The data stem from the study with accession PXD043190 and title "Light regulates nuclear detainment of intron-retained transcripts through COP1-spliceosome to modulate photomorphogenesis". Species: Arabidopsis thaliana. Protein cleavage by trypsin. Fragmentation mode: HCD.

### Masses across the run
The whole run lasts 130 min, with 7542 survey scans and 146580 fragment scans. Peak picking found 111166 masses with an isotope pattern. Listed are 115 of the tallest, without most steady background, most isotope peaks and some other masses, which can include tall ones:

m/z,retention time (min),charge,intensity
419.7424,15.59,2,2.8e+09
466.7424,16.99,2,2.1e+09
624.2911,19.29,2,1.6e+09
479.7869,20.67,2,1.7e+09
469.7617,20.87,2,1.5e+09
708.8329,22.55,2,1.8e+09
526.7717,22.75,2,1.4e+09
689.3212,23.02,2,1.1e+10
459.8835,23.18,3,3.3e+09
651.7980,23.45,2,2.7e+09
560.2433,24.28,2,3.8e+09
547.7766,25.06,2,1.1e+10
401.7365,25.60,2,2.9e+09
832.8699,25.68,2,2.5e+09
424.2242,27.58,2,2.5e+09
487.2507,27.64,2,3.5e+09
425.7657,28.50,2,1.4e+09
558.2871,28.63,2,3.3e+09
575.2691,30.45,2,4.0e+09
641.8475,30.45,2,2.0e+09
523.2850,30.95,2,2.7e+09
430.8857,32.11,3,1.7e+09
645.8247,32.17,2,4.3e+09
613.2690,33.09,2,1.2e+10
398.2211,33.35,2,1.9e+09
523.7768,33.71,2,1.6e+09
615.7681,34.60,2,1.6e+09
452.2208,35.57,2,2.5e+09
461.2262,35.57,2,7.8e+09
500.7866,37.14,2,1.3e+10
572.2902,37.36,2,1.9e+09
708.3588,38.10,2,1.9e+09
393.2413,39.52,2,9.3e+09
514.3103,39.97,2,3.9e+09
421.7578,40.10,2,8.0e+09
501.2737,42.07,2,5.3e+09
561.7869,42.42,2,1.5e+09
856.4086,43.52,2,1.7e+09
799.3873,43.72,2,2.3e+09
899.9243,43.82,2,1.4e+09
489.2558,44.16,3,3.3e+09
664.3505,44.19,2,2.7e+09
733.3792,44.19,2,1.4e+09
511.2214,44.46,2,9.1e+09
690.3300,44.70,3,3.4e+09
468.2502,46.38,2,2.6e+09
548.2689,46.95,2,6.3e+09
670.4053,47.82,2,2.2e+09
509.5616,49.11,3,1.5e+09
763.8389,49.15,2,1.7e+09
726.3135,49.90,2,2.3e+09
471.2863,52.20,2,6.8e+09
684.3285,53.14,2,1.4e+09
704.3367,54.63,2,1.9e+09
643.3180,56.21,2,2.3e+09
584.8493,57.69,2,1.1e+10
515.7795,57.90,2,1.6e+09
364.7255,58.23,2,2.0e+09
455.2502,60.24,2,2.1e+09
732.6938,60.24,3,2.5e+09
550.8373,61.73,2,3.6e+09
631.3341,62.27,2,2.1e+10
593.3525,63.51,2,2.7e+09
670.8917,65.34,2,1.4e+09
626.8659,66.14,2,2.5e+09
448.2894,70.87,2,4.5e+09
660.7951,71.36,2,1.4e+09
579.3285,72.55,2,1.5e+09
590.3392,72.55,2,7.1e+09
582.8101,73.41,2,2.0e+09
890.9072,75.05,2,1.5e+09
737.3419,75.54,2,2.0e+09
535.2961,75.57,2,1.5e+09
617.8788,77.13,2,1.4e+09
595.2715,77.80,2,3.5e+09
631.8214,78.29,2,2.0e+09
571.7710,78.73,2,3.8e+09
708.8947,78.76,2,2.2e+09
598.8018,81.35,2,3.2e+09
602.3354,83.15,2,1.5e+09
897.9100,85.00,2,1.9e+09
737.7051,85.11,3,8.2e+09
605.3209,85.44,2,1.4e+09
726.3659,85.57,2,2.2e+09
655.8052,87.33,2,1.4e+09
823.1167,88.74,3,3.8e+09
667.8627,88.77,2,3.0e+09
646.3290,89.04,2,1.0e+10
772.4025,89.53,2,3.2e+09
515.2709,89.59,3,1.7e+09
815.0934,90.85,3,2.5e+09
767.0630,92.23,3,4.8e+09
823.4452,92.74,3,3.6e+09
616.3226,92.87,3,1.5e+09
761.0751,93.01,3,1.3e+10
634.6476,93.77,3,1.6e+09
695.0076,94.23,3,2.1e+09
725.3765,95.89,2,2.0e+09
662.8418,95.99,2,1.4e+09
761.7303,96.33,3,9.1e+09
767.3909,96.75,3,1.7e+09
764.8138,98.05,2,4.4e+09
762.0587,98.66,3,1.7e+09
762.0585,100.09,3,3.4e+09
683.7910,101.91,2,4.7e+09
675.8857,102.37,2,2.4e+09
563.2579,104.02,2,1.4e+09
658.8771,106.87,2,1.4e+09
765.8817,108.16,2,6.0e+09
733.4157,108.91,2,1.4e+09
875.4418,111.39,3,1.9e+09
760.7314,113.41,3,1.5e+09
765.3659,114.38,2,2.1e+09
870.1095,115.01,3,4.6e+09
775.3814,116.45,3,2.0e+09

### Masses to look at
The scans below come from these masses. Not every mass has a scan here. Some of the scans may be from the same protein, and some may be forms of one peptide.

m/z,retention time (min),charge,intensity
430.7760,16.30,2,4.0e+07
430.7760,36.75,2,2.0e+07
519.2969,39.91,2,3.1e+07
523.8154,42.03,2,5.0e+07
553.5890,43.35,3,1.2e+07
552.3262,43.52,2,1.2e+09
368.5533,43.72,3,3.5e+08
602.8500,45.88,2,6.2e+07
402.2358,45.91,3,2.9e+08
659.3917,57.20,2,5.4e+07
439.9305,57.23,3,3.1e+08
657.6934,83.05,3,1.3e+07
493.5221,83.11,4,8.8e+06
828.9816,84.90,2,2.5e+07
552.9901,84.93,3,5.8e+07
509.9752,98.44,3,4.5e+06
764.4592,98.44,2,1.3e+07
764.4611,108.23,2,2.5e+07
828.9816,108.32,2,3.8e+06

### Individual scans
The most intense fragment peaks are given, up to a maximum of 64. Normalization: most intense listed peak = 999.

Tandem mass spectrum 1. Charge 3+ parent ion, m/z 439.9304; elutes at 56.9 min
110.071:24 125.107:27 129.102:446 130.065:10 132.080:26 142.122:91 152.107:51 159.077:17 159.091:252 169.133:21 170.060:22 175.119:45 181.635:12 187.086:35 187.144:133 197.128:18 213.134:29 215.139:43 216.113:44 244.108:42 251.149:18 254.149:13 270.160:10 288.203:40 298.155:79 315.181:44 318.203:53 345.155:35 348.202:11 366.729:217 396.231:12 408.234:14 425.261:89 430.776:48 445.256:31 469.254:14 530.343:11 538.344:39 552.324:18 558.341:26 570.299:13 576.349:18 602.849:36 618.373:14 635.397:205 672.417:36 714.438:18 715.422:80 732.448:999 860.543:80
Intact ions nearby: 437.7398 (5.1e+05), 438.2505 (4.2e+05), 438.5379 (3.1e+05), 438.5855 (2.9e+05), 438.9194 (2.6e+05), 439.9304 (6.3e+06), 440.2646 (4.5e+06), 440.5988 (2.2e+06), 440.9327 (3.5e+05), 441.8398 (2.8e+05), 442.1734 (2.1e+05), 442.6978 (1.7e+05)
Top candidate: LTGWKPPLHIR, 99%
Source protein: DEAD-box ATP-dependent RNA helicase 35 (RH35, Q9LU46)
Matched peaks:
ion	m/z
y(1)	175.12
y(2)	288.20
y(3)	425.26
y(3)(2+)	213.13
y(4)	538.34
y(5)	635.40
y(5)(2+)	318.20
y(6)	732.45
y(6)(2+)	366.73
y(7)	860.54
y(7)(2+)	430.78
y(9)(2+)	552.32
y(10)(2+)	602.85
b(2)	215.14
y(3)-NH3	408.23
y(5)-NH3	618.37
y(6)-NH3	715.42
b(2)-H2O	197.13
b(3)-H2O	254.15
a(2)	187.14
internal-TG	159.08
internal-GW-CO	216.11
internal-GW	244.11
internal-LH	251.15
internal-WK	315.18
internal-TGW	345.16
internal-PLH	348.20
internal-PPLH	445.26
internal-GWKP	469.25
internal-PPLHI	558.34
imm. H	110.07
imm. W	159.09

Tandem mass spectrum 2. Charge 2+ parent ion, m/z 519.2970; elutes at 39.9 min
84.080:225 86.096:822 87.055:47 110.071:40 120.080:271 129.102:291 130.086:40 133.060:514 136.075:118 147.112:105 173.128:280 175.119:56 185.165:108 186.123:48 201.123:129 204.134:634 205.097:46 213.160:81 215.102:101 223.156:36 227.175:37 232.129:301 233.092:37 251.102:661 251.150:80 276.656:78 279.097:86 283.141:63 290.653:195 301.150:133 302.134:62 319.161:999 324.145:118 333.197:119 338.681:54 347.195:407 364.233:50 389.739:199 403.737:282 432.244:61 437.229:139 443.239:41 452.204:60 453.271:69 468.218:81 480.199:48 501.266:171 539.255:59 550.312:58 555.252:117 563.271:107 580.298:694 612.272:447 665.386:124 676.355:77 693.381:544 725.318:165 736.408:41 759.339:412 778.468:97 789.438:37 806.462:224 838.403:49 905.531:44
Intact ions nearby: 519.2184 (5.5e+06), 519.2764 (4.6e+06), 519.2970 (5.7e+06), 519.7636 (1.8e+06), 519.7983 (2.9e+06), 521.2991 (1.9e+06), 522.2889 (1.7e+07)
Top candidate: KQWHIIVN, 95%
Source protein: DEAD-box ATP-dependent RNA helicase 35 (RH35, Q9LU46)
Matched peaks:
ion	m/z
y(1)	133.06
y(2)	232.13
b(3)	443.24
b(4)	580.30
b(4)(2+)	290.65
b(5)	693.38
b(5)(2+)	347.20
b(6)	806.46
b(6)(2+)	403.74
b(7)	905.53
b(7)(2+)	453.27
y(2)-NH3	215.10
b(4)-NH3	563.27
b(5)-NH3	676.36
b(5)-NH3(2+)	338.68
b(6)-NH3	789.44
a(5)	665.39
a(6)	778.47
internal-HII	364.23
internal-WHI	437.23
internal-QWH	452.20
internal-WHII	550.31
imm. K-NH3	84.08
imm. L/I	86.10
imm. N	87.06
imm. H	110.07

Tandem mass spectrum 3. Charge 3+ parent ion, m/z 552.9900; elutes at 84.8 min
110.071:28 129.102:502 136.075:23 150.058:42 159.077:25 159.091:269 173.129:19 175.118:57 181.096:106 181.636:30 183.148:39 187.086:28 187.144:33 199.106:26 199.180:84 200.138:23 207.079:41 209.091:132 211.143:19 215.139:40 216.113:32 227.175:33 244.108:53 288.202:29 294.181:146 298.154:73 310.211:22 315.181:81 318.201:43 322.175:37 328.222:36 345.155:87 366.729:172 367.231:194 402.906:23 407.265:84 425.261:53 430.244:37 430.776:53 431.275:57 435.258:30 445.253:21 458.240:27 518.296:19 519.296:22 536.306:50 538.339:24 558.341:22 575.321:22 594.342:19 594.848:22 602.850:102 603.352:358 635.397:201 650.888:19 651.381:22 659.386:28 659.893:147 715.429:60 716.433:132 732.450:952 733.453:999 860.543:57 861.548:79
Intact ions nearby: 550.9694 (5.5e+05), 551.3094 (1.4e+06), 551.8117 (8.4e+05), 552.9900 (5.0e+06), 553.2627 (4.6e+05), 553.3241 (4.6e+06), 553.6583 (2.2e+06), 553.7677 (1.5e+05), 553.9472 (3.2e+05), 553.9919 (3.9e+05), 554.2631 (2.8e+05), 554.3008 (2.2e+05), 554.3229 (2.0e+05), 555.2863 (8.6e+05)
Relative to scan 1, the neutral mass is about 339.18 Da heavier. Recurring here: that scan's y(4), y(5), y(5)(2+), y(6), y(6)(2+), y(7), y(7)(2+) and y(10)(2+).
Top candidate: EPLLTGWKPPLHIR, 99%
Source protein: DEAD-box ATP-dependent RNA helicase 35 (RH35, Q9LU46)
Matched peaks:
ion	m/z
y(1)	175.12
y(2)	288.20
y(3)	425.26
y(4)	538.34
y(5)	635.40
y(5)(2+)	318.20
y(6)	732.45
y(6)(2+)	366.73
y(7)	860.54
y(7)(2+)	430.78
y(10)(2+)	602.85
y(11)(2+)	659.39
y(6)-NH3	715.43
y(10)-NH3(2+)	594.34
b(2)-H2O	209.09
b(3)-H2O	322.18
b(4)-H2O	435.26
b(5)-H2O	536.31
a(2)	199.11
internal-LLT-H2O	310.21
internal-LLT	328.22
internal-TGW	345.16
internal-PPLH	445.25
internal-LTGW	458.24
internal-PPLHI	558.34
imm. H	110.07
imm. W	159.09
y(7)(2+) iso1	431.28
y(10)-NH3(2+) iso1	594.85

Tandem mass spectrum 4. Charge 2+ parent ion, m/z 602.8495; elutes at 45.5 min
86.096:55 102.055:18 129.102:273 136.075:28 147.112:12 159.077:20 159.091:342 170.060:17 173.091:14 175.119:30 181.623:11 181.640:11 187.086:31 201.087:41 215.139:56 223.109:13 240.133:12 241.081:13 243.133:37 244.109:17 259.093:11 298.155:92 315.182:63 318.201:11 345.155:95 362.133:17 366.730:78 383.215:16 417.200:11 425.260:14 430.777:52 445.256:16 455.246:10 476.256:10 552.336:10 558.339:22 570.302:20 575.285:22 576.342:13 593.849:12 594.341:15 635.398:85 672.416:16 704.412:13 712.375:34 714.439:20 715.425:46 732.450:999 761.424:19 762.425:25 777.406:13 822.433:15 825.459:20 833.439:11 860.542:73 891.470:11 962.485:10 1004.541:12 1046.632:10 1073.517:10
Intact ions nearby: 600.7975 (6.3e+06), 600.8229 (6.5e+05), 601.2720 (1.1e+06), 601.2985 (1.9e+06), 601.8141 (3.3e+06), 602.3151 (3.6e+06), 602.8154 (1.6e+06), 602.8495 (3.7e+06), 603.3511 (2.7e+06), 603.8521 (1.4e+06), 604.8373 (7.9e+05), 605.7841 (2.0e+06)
Compared with scan 1, the neutral mass is about 113.08 Da lighter. The peaks in common include that scan's y(1), y(3), y(5), y(5)(2+), y(6), y(6)(2+), y(7) and y(7)(2+).
Top candidate: TGWKPPLHIR, 99%
Source protein: DEAD-box ATP-dependent RNA helicase 35 (RH35, Q9LU46)
Matched peaks:
ion	m/z
y(1)	175.12
y(3)	425.26
y(5)	635.40
y(5)(2+)	318.20
y(6)	732.45
y(6)(2+)	366.73
y(7)	860.54
y(7)(2+)	430.78
y(8)	1046.63
b(2)	159.08
b(3)	345.16
b(5)	570.30
y(6)-NH3	715.43
b(4)-H2O	455.25
b(7)-H2O	762.43
precursor-H2O(2+)	593.85
precursor-NH3(2+)	594.34
internal-GW	244.11
internal-WK	315.18
internal-PPLH	445.26
internal-PPLHI	558.34
imm. L/I	86.10
imm. W	159.09

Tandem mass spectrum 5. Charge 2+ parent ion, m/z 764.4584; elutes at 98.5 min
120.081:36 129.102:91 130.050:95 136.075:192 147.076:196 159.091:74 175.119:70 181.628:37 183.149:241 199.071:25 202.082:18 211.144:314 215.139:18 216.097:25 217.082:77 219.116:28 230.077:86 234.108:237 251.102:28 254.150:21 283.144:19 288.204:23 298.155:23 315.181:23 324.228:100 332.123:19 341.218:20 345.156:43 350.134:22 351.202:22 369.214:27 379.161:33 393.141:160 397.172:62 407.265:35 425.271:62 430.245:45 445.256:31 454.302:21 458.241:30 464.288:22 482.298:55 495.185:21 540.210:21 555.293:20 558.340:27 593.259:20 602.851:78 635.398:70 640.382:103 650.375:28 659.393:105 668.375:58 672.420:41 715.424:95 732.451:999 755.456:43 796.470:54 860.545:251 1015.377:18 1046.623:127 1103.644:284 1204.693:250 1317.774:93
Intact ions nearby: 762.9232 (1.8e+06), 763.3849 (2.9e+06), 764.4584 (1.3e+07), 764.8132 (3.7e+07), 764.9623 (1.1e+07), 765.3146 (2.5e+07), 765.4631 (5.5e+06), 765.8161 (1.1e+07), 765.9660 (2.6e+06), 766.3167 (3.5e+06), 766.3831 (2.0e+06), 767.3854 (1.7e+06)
Compared with scan 3, the neutral mass is about 129.05 Da lighter. Shared peaks include that scan's y(1), y(2), y(5), y(6), y(7), y(10)(2+) and y(11)(2+).
Top candidate: PLLTGWKPPLHIR, 99%
Source protein: DEAD-box ATP-dependent RNA helicase 35 (RH35, Q9LU46)
Matched peaks:
ion	m/z
y(1)	175.12
y(2)	288.20
y(5)	635.40
y(6)	732.45
y(7)	860.55
y(8)	1046.62
y(10)	1204.69
y(10)(2+)	602.85
y(11)	1317.77
y(11)(2+)	659.39
b(2)	211.14
b(3)	324.23
b(4)	425.27
b(5)	482.30
b(6)	668.38
b(7)	796.47
y(6)-NH3	715.42
b(4)-H2O	407.27
b(5)-H2O	464.29
a(2)	183.15
a(5)	454.30
a(6)	640.38
precursor-H2O(2+)	755.46
internal-LT	215.14
internal-WK	315.18
internal-TGW	345.16
internal-PPLH	445.26
internal-LTGW	458.24
internal-PPLHI	558.34
imm. W	159.09

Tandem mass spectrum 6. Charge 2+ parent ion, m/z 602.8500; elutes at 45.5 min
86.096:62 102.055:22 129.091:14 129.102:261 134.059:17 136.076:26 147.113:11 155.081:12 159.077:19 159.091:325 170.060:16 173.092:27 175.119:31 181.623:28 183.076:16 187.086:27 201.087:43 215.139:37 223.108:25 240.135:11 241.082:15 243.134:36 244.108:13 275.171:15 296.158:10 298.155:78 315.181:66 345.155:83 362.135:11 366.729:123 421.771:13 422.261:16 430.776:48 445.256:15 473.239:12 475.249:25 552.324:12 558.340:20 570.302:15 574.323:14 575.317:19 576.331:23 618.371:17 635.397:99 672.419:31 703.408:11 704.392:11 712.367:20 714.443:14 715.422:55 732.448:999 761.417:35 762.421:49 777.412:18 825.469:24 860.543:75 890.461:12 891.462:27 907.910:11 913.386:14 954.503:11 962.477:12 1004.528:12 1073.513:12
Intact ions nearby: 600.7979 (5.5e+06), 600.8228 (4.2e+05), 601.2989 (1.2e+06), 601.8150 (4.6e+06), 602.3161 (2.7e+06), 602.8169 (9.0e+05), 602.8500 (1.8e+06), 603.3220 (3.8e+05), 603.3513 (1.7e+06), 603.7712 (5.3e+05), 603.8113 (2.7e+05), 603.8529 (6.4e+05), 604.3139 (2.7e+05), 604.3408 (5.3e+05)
Same precursor as scan 4 and at about the same time. The peaks in common include that scan's b(3), b(5), y(1), y(5), y(6), y(6)(2+), y(7) and y(7)(2+).
Top candidate: TGWKPPLHIR, 99%
Source protein: DEAD-box ATP-dependent RNA helicase 35 (RH35, Q9LU46)
Matched peaks:
ion	m/z
y(1)	175.12
y(5)	635.40
y(6)	732.45
y(6)(2+)	366.73
y(7)	860.54
y(7)(2+)	430.78
y(9)(2+)	552.32
b(2)	159.08
b(3)	345.16
b(5)	570.30
y(5)-NH3	618.37
y(6)-NH3	715.42
y(7)-NH3(2+)	422.26
b(7)-H2O	762.42
internal-GW	244.11
internal-WK	315.18
internal-PPLH	445.26
internal-PPLHI	558.34
imm. L/I	86.10
imm. W	159.09

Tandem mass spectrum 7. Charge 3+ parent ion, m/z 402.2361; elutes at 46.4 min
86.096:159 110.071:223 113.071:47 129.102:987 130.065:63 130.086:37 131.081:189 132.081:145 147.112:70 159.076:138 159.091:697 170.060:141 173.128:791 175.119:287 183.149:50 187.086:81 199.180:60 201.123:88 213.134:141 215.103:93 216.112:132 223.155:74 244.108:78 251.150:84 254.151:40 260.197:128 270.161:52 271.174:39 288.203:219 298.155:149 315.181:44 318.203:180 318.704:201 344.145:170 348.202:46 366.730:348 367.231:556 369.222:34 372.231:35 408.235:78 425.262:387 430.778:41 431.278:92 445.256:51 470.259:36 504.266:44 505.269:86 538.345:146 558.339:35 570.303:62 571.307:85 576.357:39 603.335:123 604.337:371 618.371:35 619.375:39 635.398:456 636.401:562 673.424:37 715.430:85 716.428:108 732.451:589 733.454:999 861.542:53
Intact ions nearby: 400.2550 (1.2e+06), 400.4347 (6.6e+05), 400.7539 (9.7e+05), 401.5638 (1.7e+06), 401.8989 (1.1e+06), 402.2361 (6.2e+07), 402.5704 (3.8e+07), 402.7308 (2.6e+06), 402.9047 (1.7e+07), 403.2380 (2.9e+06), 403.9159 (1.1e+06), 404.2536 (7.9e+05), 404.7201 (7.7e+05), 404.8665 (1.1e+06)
Same neutral mass as scan 6, in a different charge state. Shared peaks include that scan's b(2), b(5), y(1), y(5), y(6), y(6)(2+) and y(7)(2+).
Top candidate: TGWKPPLHIR, 99%
Source protein: DEAD-box ATP-dependent RNA helicase 35 (RH35, Q9LU46)
Matched peaks:
ion	m/z
y(1)	175.12
y(2)	288.20
y(3)	425.26
y(3)(2+)	213.13
y(4)	538.35
y(5)	635.40
y(5)(2+)	318.20
y(6)	732.45
y(6)(2+)	366.73
y(7)(2+)	430.78
b(2)	159.08
b(5)	570.30
y(2)-NH3	271.17
y(3)-NH3	408.24
y(5)-NH3	618.37
y(6)-NH3	715.43
a(2)	131.08
internal-PLH	348.20
internal-PPLH	445.26
internal-PPLHI	558.34
imm. L/I	86.10
imm. H	110.07
imm. W	159.09

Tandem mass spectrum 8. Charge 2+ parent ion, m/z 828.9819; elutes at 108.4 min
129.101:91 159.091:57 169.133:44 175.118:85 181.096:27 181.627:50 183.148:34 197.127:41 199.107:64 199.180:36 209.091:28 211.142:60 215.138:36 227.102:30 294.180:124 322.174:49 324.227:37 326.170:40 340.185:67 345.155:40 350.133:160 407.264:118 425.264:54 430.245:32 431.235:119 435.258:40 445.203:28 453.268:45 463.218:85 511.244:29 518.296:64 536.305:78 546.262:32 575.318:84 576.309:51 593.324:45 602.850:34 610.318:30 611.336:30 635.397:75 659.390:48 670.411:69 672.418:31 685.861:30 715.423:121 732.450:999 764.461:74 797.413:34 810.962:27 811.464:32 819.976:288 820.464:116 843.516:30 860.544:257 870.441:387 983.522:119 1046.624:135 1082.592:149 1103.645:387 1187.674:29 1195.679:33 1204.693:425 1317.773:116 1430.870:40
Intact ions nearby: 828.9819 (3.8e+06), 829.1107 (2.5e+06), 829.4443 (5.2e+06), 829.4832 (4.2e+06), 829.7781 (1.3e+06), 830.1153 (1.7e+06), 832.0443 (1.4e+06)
Same neutral mass as scan 3, in a different charge state, but 24 min later. Recurring here: scan 3's y(1), y(3), y(5), y(6), y(7), y(10)(2+) and y(11)(2+).
Top candidate: EPLLTGWKPPLHIR, 99%
Source protein: DEAD-box ATP-dependent RNA helicase 35 (RH35, Q9LU46)
Matched peaks:
ion	m/z
y(1)	175.12
y(3)	425.26
y(5)	635.40
y(6)	732.45
y(7)	860.54
y(8)	1046.62
y(9)	1103.65
y(10)	1204.69
y(10)(2+)	602.85
y(11)	1317.77
y(11)(2+)	659.39
y(12)	1430.87
y(13)(2+)	764.46
b(2)	227.10
b(3)	340.19
b(4)	453.27
b(6)	611.34
b(7)	797.41
y(6)-NH3	715.42
y(7)-NH3	843.52
y(10)-NH3	1187.67
b(2)-H2O	209.09
b(3)-H2O	322.17
b(4)-H2O	435.26
b(5)-H2O	536.31
b(6)-H2O	593.32
a(2)	199.11
precursor-H2O(2+)	819.98
precursor-NH3(2+)	820.46
internal-PL-CO	183.15
internal-LT-H2O	197.13
internal-PL	211.14
internal-LT	215.14
internal-PLL	324.23
internal-TGW	345.16
imm. W	159.09

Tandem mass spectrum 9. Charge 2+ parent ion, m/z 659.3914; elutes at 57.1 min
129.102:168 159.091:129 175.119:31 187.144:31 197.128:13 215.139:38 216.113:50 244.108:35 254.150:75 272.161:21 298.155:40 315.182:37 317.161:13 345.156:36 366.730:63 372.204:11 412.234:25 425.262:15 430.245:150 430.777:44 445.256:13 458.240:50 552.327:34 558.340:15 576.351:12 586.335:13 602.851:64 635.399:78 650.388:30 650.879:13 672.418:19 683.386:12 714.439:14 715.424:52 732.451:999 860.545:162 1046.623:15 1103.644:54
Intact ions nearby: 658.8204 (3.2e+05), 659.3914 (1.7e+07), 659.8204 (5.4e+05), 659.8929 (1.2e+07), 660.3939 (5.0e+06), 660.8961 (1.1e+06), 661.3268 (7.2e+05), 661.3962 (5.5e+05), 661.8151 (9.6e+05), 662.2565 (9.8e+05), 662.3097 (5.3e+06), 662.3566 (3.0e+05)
The same neutral mass as scan 1, in a different charge state and at about the same time. Shared peaks include scan 1's y(3), y(5), y(6), y(6)(2+), y(7), y(7)(2+), y(9)(2+) and y(10)(2+).
Top candidate: LTGWKPPLHIR, 99%
Source protein: DEAD-box ATP-dependent RNA helicase 35 (RH35, Q9LU46)
Matched peaks:
ion	m/z
y(1)	175.12
y(3)	425.26
y(5)	635.40
y(6)	732.45
y(6)(2+)	366.73
y(7)	860.55
y(7)(2+)	430.78
y(8)	1046.62
y(9)	1103.64
y(9)(2+)	552.33
y(10)(2+)	602.85
b(2)	215.14
b(3)	272.16
b(4)	458.24
b(5)	586.34
b(6)	683.39
y(6)-NH3	715.42
b(2)-H2O	197.13
b(3)-H2O	254.15
a(2)	187.14
a(4)	430.25
a(5)	558.34
precursor-H2O(2+)	650.39
precursor-NH3(2+)	650.88
internal-GW-CO	216.11
internal-GW	244.11
internal-WK	315.18
internal-TGW	345.16
internal-GWK	372.20
internal-WKP	412.23
internal-PPLH	445.26
imm. W	159.09

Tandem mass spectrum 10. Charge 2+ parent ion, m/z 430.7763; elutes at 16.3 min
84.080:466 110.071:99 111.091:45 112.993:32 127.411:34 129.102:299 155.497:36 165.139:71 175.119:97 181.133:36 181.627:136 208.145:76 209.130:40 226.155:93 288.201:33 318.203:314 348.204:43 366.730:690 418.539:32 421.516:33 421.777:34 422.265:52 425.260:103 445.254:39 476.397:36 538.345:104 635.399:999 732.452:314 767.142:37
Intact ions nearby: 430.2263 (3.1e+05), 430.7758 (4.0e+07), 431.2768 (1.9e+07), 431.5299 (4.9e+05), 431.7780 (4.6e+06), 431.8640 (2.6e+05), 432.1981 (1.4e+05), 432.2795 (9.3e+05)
Against scan 4, this peptide measures about 344.15 Da lighter. Shared peaks include that scan's y(1), y(3), y(5), y(5)(2+), y(6) and y(6)(2+). Shifted by that mass: scan 4's b(5) to 226.16 (b(2) here).
Top candidate: KPPLHIR, 99%
Source protein: DEAD-box ATP-dependent RNA helicase 35 (RH35, Q9LU46)
Matched peaks:
ion	m/z
y(1)	175.12
y(2)	288.20
y(3)	425.26
y(4)	538.35
y(5)	635.40
y(5)(2+)	318.20
y(6)	732.45
y(6)(2+)	366.73
b(2)	226.16
b(2)-H2O	208.15
b(2)-NH3	209.13
precursor-NH3(2+)	422.27
internal-PLH	348.20
internal-PPLH	445.25
imm. K-NH3	84.08
imm. H	110.07

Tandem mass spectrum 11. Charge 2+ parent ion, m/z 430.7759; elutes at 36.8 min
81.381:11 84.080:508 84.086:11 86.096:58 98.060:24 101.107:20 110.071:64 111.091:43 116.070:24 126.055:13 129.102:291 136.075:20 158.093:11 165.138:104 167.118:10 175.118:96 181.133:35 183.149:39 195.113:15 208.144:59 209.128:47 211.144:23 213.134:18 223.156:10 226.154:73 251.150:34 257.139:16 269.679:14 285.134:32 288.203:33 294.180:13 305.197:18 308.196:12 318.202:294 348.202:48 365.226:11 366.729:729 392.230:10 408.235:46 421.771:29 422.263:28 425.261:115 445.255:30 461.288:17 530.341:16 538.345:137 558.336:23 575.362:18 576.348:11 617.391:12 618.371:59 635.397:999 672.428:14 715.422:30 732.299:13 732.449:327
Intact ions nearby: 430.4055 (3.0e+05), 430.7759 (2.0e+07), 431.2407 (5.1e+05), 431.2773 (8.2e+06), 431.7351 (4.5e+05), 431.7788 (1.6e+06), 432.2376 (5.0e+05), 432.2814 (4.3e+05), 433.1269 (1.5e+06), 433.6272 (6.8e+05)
The same precursor as scan 10, but 20 min later. The peaks in common include scan 10's y(1), y(2), y(3), y(4), y(5), y(5)(2+), y(6) and y(6)(2+).
Top candidate: KPPLHIR, 99%
Source protein: DEAD-box ATP-dependent RNA helicase 35 (RH35, Q9LU46)
Matched peaks:
ion	m/z
y(1)	175.12
y(2)	288.20
y(3)	425.26
y(4)	538.35
y(4)(2+)	269.68
y(5)	635.40
y(5)(2+)	318.20
y(6)	732.45
y(6)(2+)	366.73
b(2)	226.15
y(1)-NH3	158.09
y(3)-NH3	408.24
y(5)-NH3	618.37
y(6)-NH3	715.42
b(2)-H2O	208.14
b(2)-NH3	209.13
b(3)-H2O	305.20
a(1)	101.11
precursor-H2O(2+)	421.77
precursor-NH3(2+)	422.26
internal-PP-CO	167.12
internal-PL-CO	183.15
internal-PP	195.11
internal-PL	211.14
internal-LH-CO	223.16
internal-LH	251.15
internal-PPL	308.20
internal-PLH	348.20
internal-PPLH	445.26
internal-PLHI	461.29
internal-PPLHI	558.34
imm. K-NH3	84.08
imm. L/I	86.10
imm. H	110.07

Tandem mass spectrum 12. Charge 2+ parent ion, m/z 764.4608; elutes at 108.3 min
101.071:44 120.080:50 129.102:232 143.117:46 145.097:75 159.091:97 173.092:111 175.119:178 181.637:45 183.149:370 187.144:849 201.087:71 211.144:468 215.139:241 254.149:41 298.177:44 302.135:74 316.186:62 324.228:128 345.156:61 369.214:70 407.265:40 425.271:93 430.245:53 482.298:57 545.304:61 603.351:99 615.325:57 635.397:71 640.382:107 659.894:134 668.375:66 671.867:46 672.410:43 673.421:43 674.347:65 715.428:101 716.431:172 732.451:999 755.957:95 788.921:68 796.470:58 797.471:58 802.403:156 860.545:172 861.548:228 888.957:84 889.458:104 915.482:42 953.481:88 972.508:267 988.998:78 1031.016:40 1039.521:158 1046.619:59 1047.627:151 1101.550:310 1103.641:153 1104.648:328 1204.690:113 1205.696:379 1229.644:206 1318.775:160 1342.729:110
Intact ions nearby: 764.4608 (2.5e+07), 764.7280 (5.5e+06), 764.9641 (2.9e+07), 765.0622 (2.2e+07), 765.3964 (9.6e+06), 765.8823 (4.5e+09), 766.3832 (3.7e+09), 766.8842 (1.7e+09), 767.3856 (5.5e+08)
The same precursor as scan 5, but 10 min later. The peaks in common include that scan's b(6), b(7), y(1), y(5), y(6), y(7), y(8) and y(10).
Top candidate: PLLTGWKPPLHIR, 99%
Source protein: DEAD-box ATP-dependent RNA helicase 35 (RH35, Q9LU46)
Matched peaks:
ion	m/z
y(1)	175.12
y(5)	635.40
y(6)	732.45
y(7)	860.55
y(8)	1046.62
y(10)	1204.69
b(2)	211.14
b(3)	324.23
b(4)	425.27
b(5)	482.30
b(6)	668.38
b(7)	796.47
y(6)-NH3	715.43
b(4)-H2O	407.27
a(2)	183.15
a(6)	640.38
internal-TGW	345.16
imm. W	159.09
b(7) iso1	797.47

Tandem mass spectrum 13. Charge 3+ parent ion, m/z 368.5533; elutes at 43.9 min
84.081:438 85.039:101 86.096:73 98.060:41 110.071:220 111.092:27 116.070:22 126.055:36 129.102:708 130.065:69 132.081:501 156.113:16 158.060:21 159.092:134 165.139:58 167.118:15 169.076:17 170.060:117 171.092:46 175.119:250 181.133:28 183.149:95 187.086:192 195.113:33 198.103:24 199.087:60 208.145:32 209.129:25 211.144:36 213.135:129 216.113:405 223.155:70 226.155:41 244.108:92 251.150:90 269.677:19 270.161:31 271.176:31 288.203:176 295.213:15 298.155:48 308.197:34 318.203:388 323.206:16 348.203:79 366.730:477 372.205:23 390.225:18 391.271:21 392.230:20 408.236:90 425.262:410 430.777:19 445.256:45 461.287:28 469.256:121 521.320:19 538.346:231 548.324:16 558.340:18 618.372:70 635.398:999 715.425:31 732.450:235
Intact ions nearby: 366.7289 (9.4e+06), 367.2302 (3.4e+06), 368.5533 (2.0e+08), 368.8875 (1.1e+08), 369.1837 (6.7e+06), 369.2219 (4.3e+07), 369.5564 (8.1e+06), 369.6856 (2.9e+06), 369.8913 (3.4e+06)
Relative to scan 4, the neutral mass is about 101.05 Da lighter. The peaks in common include that scan's y(1), y(3), y(5), y(5)(2+), y(6), y(6)(2+) and y(7)(2+). Moved by the same mass: scan 4's b(3) to 244.11 (b(2) here), b(5) to 469.26 (b(4) here).
Top candidate: GWKPPLHIR, 99%
Source protein: DEAD-box ATP-dependent RNA helicase 35 (RH35, Q9LU46)
Matched peaks:
ion	m/z
y(1)	175.12
y(2)	288.20
y(3)	425.26
y(3)(2+)	213.14
y(4)	538.35
y(4)(2+)	269.68
y(5)	635.40
y(5)(2+)	318.20
y(6)	732.45
y(6)(2+)	366.73
y(7)(2+)	430.78
b(2)	244.11
b(3)	372.21
b(4)	469.26
y(2)-NH3	271.18
y(3)-NH3	408.24
y(4)-NH3	521.32
y(5)-NH3	618.37
y(6)-NH3	715.43
a(2)	216.11
internal-PP-CO	167.12
internal-PL-CO	183.15
internal-PP	195.11
internal-PL	211.14
internal-LH-CO	223.16
internal-KP	226.16
internal-LH	251.15
internal-PPL	308.20
internal-KPP	323.21
internal-PLH	348.20
internal-PPLH	445.26
internal-PLHI	461.29
internal-PPLHI	558.34
imm. K-NH3	84.08
imm. L/I	86.10
imm. H	110.07
imm. W	159.09

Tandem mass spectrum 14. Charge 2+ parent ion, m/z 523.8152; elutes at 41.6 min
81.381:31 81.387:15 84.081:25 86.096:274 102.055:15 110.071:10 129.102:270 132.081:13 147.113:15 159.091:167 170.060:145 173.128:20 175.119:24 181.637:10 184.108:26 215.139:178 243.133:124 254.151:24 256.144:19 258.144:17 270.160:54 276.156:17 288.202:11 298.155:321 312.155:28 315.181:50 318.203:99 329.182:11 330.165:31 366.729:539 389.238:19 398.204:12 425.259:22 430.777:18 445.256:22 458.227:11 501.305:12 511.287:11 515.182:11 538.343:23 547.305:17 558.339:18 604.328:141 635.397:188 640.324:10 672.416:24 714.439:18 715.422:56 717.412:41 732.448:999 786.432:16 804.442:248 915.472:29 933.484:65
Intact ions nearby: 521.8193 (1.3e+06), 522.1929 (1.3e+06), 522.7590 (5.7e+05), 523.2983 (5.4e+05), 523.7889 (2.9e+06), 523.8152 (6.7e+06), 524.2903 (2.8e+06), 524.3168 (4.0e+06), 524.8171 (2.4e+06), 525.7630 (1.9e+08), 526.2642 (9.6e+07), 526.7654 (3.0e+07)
Against scan 13, this peptide measures about 57.02 Da lighter. Recurring here: that scan's y(2), y(3), y(4), y(5), y(5)(2+), y(6), y(6)(2+) and y(7)(2+). Moved by the same mass: scan 13's b(3) to 315.18 (b(2) here).
Top candidate: WKPPLHIR, 99%
Source protein: DEAD-box ATP-dependent RNA helicase 35 (RH35, Q9LU46)
Matched peaks:
ion	m/z
y(1)	175.12
y(2)	288.20
y(3)	425.26
y(4)	538.34
y(5)	635.40
y(5)(2+)	318.20
y(6)	732.45
y(6)(2+)	366.73
y(7)(2+)	430.78
b(2)	315.18
y(6)-NH3	715.42
b(2)-NH3	298.16
internal-PPLH	445.26
internal-PPLHI	558.34
imm. K-NH3	84.08
imm. L/I	86.10
imm. H	110.07
imm. W	159.09

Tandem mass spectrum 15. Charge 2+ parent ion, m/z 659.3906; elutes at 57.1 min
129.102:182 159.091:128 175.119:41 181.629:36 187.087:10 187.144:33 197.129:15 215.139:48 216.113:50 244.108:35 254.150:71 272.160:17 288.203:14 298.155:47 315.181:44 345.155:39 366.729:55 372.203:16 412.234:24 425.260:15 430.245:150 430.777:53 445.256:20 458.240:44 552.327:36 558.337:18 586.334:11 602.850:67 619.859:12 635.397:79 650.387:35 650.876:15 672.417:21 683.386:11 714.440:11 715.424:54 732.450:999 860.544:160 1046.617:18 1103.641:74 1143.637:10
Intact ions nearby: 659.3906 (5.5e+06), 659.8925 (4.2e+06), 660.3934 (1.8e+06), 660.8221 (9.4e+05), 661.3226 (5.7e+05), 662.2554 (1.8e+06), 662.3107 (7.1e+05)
The same precursor as scan 9 and at about the same time. Shared peaks include scan 9's y(6), y(6)(2+), y(7), y(7)(2+), y(8), y(9), y(9)(2+) and y(10)(2+).
Top candidate: LTGWKPPLHIR, 99%
Source protein: DEAD-box ATP-dependent RNA helicase 35 (RH35, Q9LU46)
Matched peaks:
ion	m/z
y(1)	175.12
y(2)	288.20
y(3)	425.26
y(5)	635.40
y(6)	732.45
y(6)(2+)	366.73
y(7)	860.54
y(7)(2+)	430.78
y(8)	1046.62
y(9)	1103.64
y(9)(2+)	552.33
y(10)(2+)	602.85
b(2)	215.14
b(3)	272.16
b(4)	458.24
b(5)	586.33
b(6)	683.39
y(6)-NH3	715.42
b(2)-H2O	197.13
b(3)-H2O	254.15
a(2)	187.14
a(4)	430.25
a(5)	558.34
precursor-H2O(2+)	650.39
precursor-NH3(2+)	650.88
internal-GW-CO	216.11
internal-GW	244.11
internal-WK	315.18
internal-TGW	345.16
internal-GWK	372.20
internal-WKP	412.23
internal-PPLH	445.26
imm. W	159.09

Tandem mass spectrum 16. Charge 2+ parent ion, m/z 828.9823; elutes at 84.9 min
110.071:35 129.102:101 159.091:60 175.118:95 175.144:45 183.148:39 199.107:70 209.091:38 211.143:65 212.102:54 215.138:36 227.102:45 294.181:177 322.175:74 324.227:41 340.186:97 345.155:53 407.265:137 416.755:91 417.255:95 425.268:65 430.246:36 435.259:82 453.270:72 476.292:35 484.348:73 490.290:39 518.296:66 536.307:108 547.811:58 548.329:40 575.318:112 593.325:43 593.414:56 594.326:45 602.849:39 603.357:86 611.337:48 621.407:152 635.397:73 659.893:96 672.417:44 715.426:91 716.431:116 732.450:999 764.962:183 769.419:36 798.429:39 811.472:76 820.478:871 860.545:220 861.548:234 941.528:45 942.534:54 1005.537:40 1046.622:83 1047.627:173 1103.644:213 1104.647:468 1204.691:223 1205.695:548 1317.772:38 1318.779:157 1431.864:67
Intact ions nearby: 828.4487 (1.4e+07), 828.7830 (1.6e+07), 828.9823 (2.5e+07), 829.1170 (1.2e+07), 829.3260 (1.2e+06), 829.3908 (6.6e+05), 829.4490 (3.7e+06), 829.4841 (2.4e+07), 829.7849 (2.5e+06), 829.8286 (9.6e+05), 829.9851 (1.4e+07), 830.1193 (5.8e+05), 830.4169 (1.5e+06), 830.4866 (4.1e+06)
Same precursor as scan 8, but 23 min earlier. The peaks in common include that scan's y(5), y(6), y(7), y(8), y(9), y(10), y(10)(2+) and y(11).
Top candidate: EPLLTGWKPPLHIR, 99%
Source protein: DEAD-box ATP-dependent RNA helicase 35 (RH35, Q9LU46)
Matched peaks:
ion	m/z
y(1)	175.12
y(5)	635.40
y(6)	732.45
y(7)	860.55
y(8)	1046.62
y(9)	1103.64
y(10)	1204.69
y(10)(2+)	602.85
y(11)	1317.77
b(2)	227.10
b(3)	340.19
b(4)	453.27
b(6)	611.34
y(6)-NH3	715.43
b(2)-H2O	209.09
b(3)-H2O	322.18
b(4)-H2O	435.26
b(5)-H2O	536.31
b(6)-H2O	593.33
b(9)-NH3	1005.54
a(2)	199.11
internal-PL-CO	183.15
internal-PL	211.14
internal-LT	215.14
internal-PLL	324.23
internal-TGW	345.16
imm. H	110.07
imm. W	159.09
y(7) iso1	861.55

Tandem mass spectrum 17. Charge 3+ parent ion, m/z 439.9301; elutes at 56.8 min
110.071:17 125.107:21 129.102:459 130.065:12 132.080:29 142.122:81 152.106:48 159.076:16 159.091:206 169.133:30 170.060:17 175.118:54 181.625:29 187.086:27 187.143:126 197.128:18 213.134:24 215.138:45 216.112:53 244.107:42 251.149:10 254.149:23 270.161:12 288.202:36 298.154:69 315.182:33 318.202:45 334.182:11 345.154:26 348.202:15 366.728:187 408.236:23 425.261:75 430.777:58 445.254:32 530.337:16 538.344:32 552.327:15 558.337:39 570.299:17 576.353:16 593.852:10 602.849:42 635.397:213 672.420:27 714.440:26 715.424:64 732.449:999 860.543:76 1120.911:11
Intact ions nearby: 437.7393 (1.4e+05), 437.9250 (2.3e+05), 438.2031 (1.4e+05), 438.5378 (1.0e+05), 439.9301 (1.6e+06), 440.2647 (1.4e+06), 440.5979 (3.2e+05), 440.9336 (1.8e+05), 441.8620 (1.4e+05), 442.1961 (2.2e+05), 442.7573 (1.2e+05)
Same neutral mass as scan 9, at another charge and at about the same time. Shared peaks include that scan's y(3), y(5), y(6), y(6)(2+), y(7), y(7)(2+), y(9)(2+) and y(10)(2+).
Top candidate: LTGWKPPLHIR, 99%
Source protein: DEAD-box ATP-dependent RNA helicase 35 (RH35, Q9LU46)
Matched peaks:
ion	m/z
y(1)	175.12
y(2)	288.20
y(3)	425.26
y(3)(2+)	213.13
y(4)	538.34
y(5)	635.40
y(5)(2+)	318.20
y(6)	732.45
y(6)(2+)	366.73
y(7)	860.54
y(7)(2+)	430.78
y(9)(2+)	552.33
y(10)(2+)	602.85
b(2)	215.14
y(3)-NH3	408.24
y(6)-NH3	715.42
b(2)-H2O	197.13
b(3)-H2O	254.15
a(2)	187.14
internal-TG	159.08
internal-GW-CO	216.11
internal-GW	244.11
internal-LH	251.15
internal-WK	315.18
internal-TGW	345.15
internal-PLH	348.20
internal-PPLH	445.25
internal-PPLHI	558.34
imm. H	110.07
imm. W	159.09

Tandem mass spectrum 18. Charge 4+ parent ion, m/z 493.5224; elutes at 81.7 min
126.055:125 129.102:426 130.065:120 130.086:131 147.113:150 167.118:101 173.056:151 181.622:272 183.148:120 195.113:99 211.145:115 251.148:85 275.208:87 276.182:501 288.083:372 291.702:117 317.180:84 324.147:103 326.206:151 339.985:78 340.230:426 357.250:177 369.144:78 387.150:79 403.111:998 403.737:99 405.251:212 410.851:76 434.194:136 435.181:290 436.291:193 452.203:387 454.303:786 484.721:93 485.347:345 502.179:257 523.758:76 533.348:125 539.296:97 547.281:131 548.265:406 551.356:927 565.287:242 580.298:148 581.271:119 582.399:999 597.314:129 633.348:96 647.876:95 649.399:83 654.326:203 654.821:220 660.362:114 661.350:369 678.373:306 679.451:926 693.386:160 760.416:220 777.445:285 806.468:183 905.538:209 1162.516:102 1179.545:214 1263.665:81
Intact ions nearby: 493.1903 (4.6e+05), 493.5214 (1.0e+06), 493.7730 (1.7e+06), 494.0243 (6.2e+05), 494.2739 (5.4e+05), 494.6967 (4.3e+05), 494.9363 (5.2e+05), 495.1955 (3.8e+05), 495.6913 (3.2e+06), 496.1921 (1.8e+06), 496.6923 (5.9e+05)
Against scan 2, this peptide measures about 933.48 Da heavier. The peaks in common include scan 2's b(4), b(5), b(6), b(6)(2+) and b(7).
Top candidate: KQWHIIVN[+0.9840]GDDIPPPIK, 90%
Source protein: DEAD-box ATP-dependent RNA helicase 35 (RH35, Q9LU46)
Matched peaks:
ion	m/z
y(1)	147.11
y(3)	357.25
y(4)	454.30
y(5)	551.36
y(5)(2+)	276.18
b(4)	580.30
b(5)	693.39
b(6)	806.47
b(6)(2+)	403.74
b(7)	905.54
b(9)(2+)	539.30
b(11)(2+)	654.33
y(1)-H2O	129.10
y(1)-NH3	130.09
y(4)-H2O	436.29
internal-N[+0.9840]GD	288.08
internal-VN[+0.9840]GD	387.15
internal-N[+0.9840]GDD	403.11
internal-IPPP	405.25
internal-QWH	452.20
internal-QWHI	565.29

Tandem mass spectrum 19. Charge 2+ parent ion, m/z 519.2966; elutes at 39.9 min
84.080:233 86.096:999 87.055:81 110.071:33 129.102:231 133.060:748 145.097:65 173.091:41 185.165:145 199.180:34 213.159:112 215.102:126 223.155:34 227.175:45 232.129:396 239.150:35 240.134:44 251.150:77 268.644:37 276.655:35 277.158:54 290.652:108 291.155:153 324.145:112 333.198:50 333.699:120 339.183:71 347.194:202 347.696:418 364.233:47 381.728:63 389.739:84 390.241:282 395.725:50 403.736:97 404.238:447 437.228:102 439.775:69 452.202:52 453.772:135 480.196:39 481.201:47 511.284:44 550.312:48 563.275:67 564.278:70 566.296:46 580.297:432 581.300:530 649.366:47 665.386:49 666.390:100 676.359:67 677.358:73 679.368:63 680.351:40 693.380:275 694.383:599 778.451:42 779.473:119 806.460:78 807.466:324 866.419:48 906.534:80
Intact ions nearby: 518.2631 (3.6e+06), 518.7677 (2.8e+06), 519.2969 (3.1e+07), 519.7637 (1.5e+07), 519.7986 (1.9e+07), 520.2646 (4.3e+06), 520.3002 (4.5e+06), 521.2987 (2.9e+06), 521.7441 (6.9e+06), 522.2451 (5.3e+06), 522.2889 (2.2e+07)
The same precursor as scan 2 and at about the same time. Recurring here: that scan's b(4), b(4)(2+), b(5), b(5)(2+), b(6), b(6)(2+), y(1) and y(2).
Top candidate: KQWHIIVN, 95%
Source protein: DEAD-box ATP-dependent RNA helicase 35 (RH35, Q9LU46)
Matched peaks:
ion	m/z
y(1)	133.06
y(2)	232.13
b(4)	580.30
b(4)(2+)	290.65
b(5)	693.38
b(5)(2+)	347.19
b(6)	806.46
b(6)(2+)	403.74
y(2)-NH3	215.10
b(2)-H2O	239.15
b(2)-NH3	240.13
b(4)-NH3	563.28
b(5)-NH3	676.36
a(5)	665.39
internal-HII	364.23
internal-WHI	437.23
internal-QWH	452.20
internal-WHII	550.31
imm. K-NH3	84.08
imm. L/I	86.10
imm. N	87.06
imm. H	110.07

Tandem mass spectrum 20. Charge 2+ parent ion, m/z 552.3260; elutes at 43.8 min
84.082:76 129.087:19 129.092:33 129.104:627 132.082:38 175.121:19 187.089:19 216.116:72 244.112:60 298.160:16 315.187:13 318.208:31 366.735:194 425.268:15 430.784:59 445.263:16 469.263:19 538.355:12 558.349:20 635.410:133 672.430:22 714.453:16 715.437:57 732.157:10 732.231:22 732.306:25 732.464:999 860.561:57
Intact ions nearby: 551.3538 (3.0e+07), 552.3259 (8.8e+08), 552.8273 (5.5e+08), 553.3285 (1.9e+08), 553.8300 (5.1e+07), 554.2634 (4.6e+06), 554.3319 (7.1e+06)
Same neutral mass as scan 13, in a different charge state and at about the same time. Shared peaks include that scan's y(1), y(3), y(4), y(5), y(5)(2+), y(6), y(6)(2+) and y(7)(2+).
Top candidate: GWKPPLHIR, 99%
Source protein: DEAD-box ATP-dependent RNA helicase 35 (RH35, Q9LU46)
Matched peaks:
ion	m/z
y(1)	175.12
y(3)	425.27
y(4)	538.36
y(5)	635.41
y(5)(2+)	318.21
y(6)	732.46
y(6)(2+)	366.74
y(7)	860.56
y(7)(2+)	430.78
b(2)	244.11
b(4)	469.26
y(6)-NH3	715.44
a(2)	216.12
internal-WK	315.19
internal-PPLH	445.26
internal-PPLHI	558.35
imm. K-NH3	84.08

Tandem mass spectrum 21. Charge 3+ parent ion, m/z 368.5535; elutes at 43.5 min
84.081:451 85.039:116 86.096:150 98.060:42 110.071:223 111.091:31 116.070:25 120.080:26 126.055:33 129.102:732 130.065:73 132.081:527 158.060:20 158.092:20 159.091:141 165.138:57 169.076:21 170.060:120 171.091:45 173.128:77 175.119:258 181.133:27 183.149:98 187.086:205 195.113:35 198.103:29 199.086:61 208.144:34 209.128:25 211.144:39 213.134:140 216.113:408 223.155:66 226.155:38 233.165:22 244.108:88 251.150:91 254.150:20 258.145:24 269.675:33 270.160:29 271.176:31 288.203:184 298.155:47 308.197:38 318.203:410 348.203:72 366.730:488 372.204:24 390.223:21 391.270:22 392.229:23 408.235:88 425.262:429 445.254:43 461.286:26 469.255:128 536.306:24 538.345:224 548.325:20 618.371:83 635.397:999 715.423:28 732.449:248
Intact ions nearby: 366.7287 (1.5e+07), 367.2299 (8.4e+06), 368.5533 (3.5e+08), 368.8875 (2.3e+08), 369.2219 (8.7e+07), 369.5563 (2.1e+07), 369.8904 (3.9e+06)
The same precursor as scan 13 and at about the same time. The peaks in common include that scan's y(3), y(3)(2+), y(4), y(4)(2+), y(5), y(5)(2+), y(6) and y(6)(2+).
Top candidate: GWKPPLHIR, 99%
Source protein: DEAD-box ATP-dependent RNA helicase 35 (RH35, Q9LU46)
Matched peaks:
ion	m/z
y(1)	175.12
y(2)	288.20
y(3)	425.26
y(3)(2+)	213.13
y(4)	538.35
y(4)(2+)	269.68
y(5)	635.40
y(5)(2+)	318.20
y(6)	732.45
y(6)(2+)	366.73
b(2)	244.11
b(3)	372.20
b(4)	469.26
y(1)-NH3	158.09
y(2)-NH3	271.18
y(3)-NH3	408.24
y(5)-NH3	618.37
y(6)-NH3	715.42
a(2)	216.11
internal-PL-CO	183.15
internal-PP	195.11
internal-PL	211.14
internal-LH-CO	223.16
internal-KP	226.16
internal-LH	251.15
internal-PPL	308.20
internal-PLH	348.20
internal-PPLH	445.25
internal-PLHI	461.29
imm. K-NH3	84.08
imm. L/I	86.10
imm. H	110.07
imm. W	159.09

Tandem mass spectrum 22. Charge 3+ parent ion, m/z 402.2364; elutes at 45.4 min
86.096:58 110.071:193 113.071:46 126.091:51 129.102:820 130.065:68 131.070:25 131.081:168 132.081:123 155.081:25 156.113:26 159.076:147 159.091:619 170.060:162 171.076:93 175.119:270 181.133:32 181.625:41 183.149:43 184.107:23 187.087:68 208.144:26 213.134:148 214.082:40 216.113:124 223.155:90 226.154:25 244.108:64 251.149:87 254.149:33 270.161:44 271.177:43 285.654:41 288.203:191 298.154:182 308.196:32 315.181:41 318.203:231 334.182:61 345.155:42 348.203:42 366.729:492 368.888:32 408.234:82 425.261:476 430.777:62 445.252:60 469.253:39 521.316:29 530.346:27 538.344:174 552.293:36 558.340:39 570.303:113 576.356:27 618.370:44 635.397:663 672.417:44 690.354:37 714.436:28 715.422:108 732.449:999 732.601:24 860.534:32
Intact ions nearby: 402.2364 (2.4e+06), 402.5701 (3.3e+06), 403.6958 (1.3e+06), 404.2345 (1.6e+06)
Same precursor as scan 7. The peaks in common include scan 7's y(3), y(3)(2+), y(4), y(5), y(5)(2+), y(6), y(6)(2+) and y(7)(2+).
Top candidate: TGWKPPLHIR, 99%
Source protein: DEAD-box ATP-dependent RNA helicase 35 (RH35, Q9LU46)
Matched peaks:
ion	m/z
y(1)	175.12
y(2)	288.20
y(3)	425.26
y(3)(2+)	213.13
y(4)	538.34
y(5)	635.40
y(5)(2+)	318.20
y(6)	732.45
y(6)(2+)	366.73
y(7)(2+)	430.78
b(2)	159.08
b(3)	345.16
b(5)	570.30
b(5)(2+)	285.65
b(6)(2+)	334.18
y(2)-NH3	271.18
y(3)-NH3	408.23
y(4)-NH3	521.32
y(5)-NH3	618.37
y(6)-NH3	715.42
b(5)-H2O	552.29
a(2)	131.08
internal-GW-CO	216.11
internal-LH-CO	223.16
internal-KP	226.15
internal-GW	244.11
internal-LH	251.15
internal-PPL	308.20
internal-WK	315.18
internal-PLH	348.20
internal-PPLH	445.25
internal-GWKP	469.25
internal-PPLHI	558.34
imm. L/I	86.10
imm. H	110.07
imm. W	159.09

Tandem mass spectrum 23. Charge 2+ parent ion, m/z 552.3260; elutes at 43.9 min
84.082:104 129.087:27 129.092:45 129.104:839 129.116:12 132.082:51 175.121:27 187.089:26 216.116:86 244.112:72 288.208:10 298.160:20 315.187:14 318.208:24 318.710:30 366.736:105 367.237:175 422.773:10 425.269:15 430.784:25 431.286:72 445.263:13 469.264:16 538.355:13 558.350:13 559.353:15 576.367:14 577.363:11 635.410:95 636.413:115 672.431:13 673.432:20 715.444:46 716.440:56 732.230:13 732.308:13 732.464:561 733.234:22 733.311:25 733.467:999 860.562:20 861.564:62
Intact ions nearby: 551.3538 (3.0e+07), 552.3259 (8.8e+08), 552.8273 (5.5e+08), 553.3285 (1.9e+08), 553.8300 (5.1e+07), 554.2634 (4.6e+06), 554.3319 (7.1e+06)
Same precursor as scan 20 and at about the same time. Recurring here: scan 20's y(3), y(4), y(5), y(5)(2+), y(6), y(6)(2+), y(7) and y(7)(2+).
Top candidate: GWKPPLHIR, 99%
Source protein: DEAD-box ATP-dependent RNA helicase 35 (RH35, Q9LU46)
Matched peaks:
ion	m/z
y(1)	175.12
y(2)	288.21
y(3)	425.27
y(4)	538.36
y(5)	635.41
y(5)(2+)	318.21
y(6)	732.46
y(6)(2+)	366.74
y(7)	860.56
y(7)(2+)	430.78
b(2)	244.11
b(4)	469.26
y(6)-NH3	715.44
a(2)	216.12
internal-PPLH	445.26
internal-PPLHI	558.35
imm. K-NH3	84.08
imm. R	129.12

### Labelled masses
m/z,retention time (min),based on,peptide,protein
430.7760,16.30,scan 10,KPPLHIR,RH35
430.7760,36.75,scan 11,KPPLHIR,RH35
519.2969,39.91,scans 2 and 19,KQWHIIVN,RH35
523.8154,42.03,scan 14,WKPPLHIR,RH35
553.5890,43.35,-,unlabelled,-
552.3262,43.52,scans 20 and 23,GWKPPLHIR,RH35
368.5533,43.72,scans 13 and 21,GWKPPLHIR,RH35
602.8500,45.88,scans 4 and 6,TGWKPPLHIR,RH35
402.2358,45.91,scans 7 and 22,TGWKPPLHIR,RH35
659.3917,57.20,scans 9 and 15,LTGWKPPLHIR,RH35
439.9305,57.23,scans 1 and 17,LTGWKPPLHIR,RH35
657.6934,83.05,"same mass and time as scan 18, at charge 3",KQWHIIVN[+0.9840]GDDIPPPIK,RH35
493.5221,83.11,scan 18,KQWHIIVN[+0.9840]GDDIPPPIK,RH35
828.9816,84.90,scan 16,EPLLTGWKPPLHIR,RH35
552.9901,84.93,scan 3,EPLLTGWKPPLHIR,RH35
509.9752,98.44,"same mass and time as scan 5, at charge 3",PLLTGWKPPLHIR,RH35
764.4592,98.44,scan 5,PLLTGWKPPLHIR,RH35
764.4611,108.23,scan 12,PLLTGWKPPLHIR,RH35
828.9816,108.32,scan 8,EPLLTGWKPPLHIR,RH35

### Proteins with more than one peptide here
- Scans 1, 2, 3, 4, 5, 6, 7, 8, 9, 10, 11, 12, 13, 14, 15, 16, 17, 18, 19, 20, 21, 22 and 23: 9 peptides of DEAD-box ATP-dependent RNA helicase 35 (RH35, Q9LU46). These scans cover residues 105-118 and 130-146 of its 591 residues.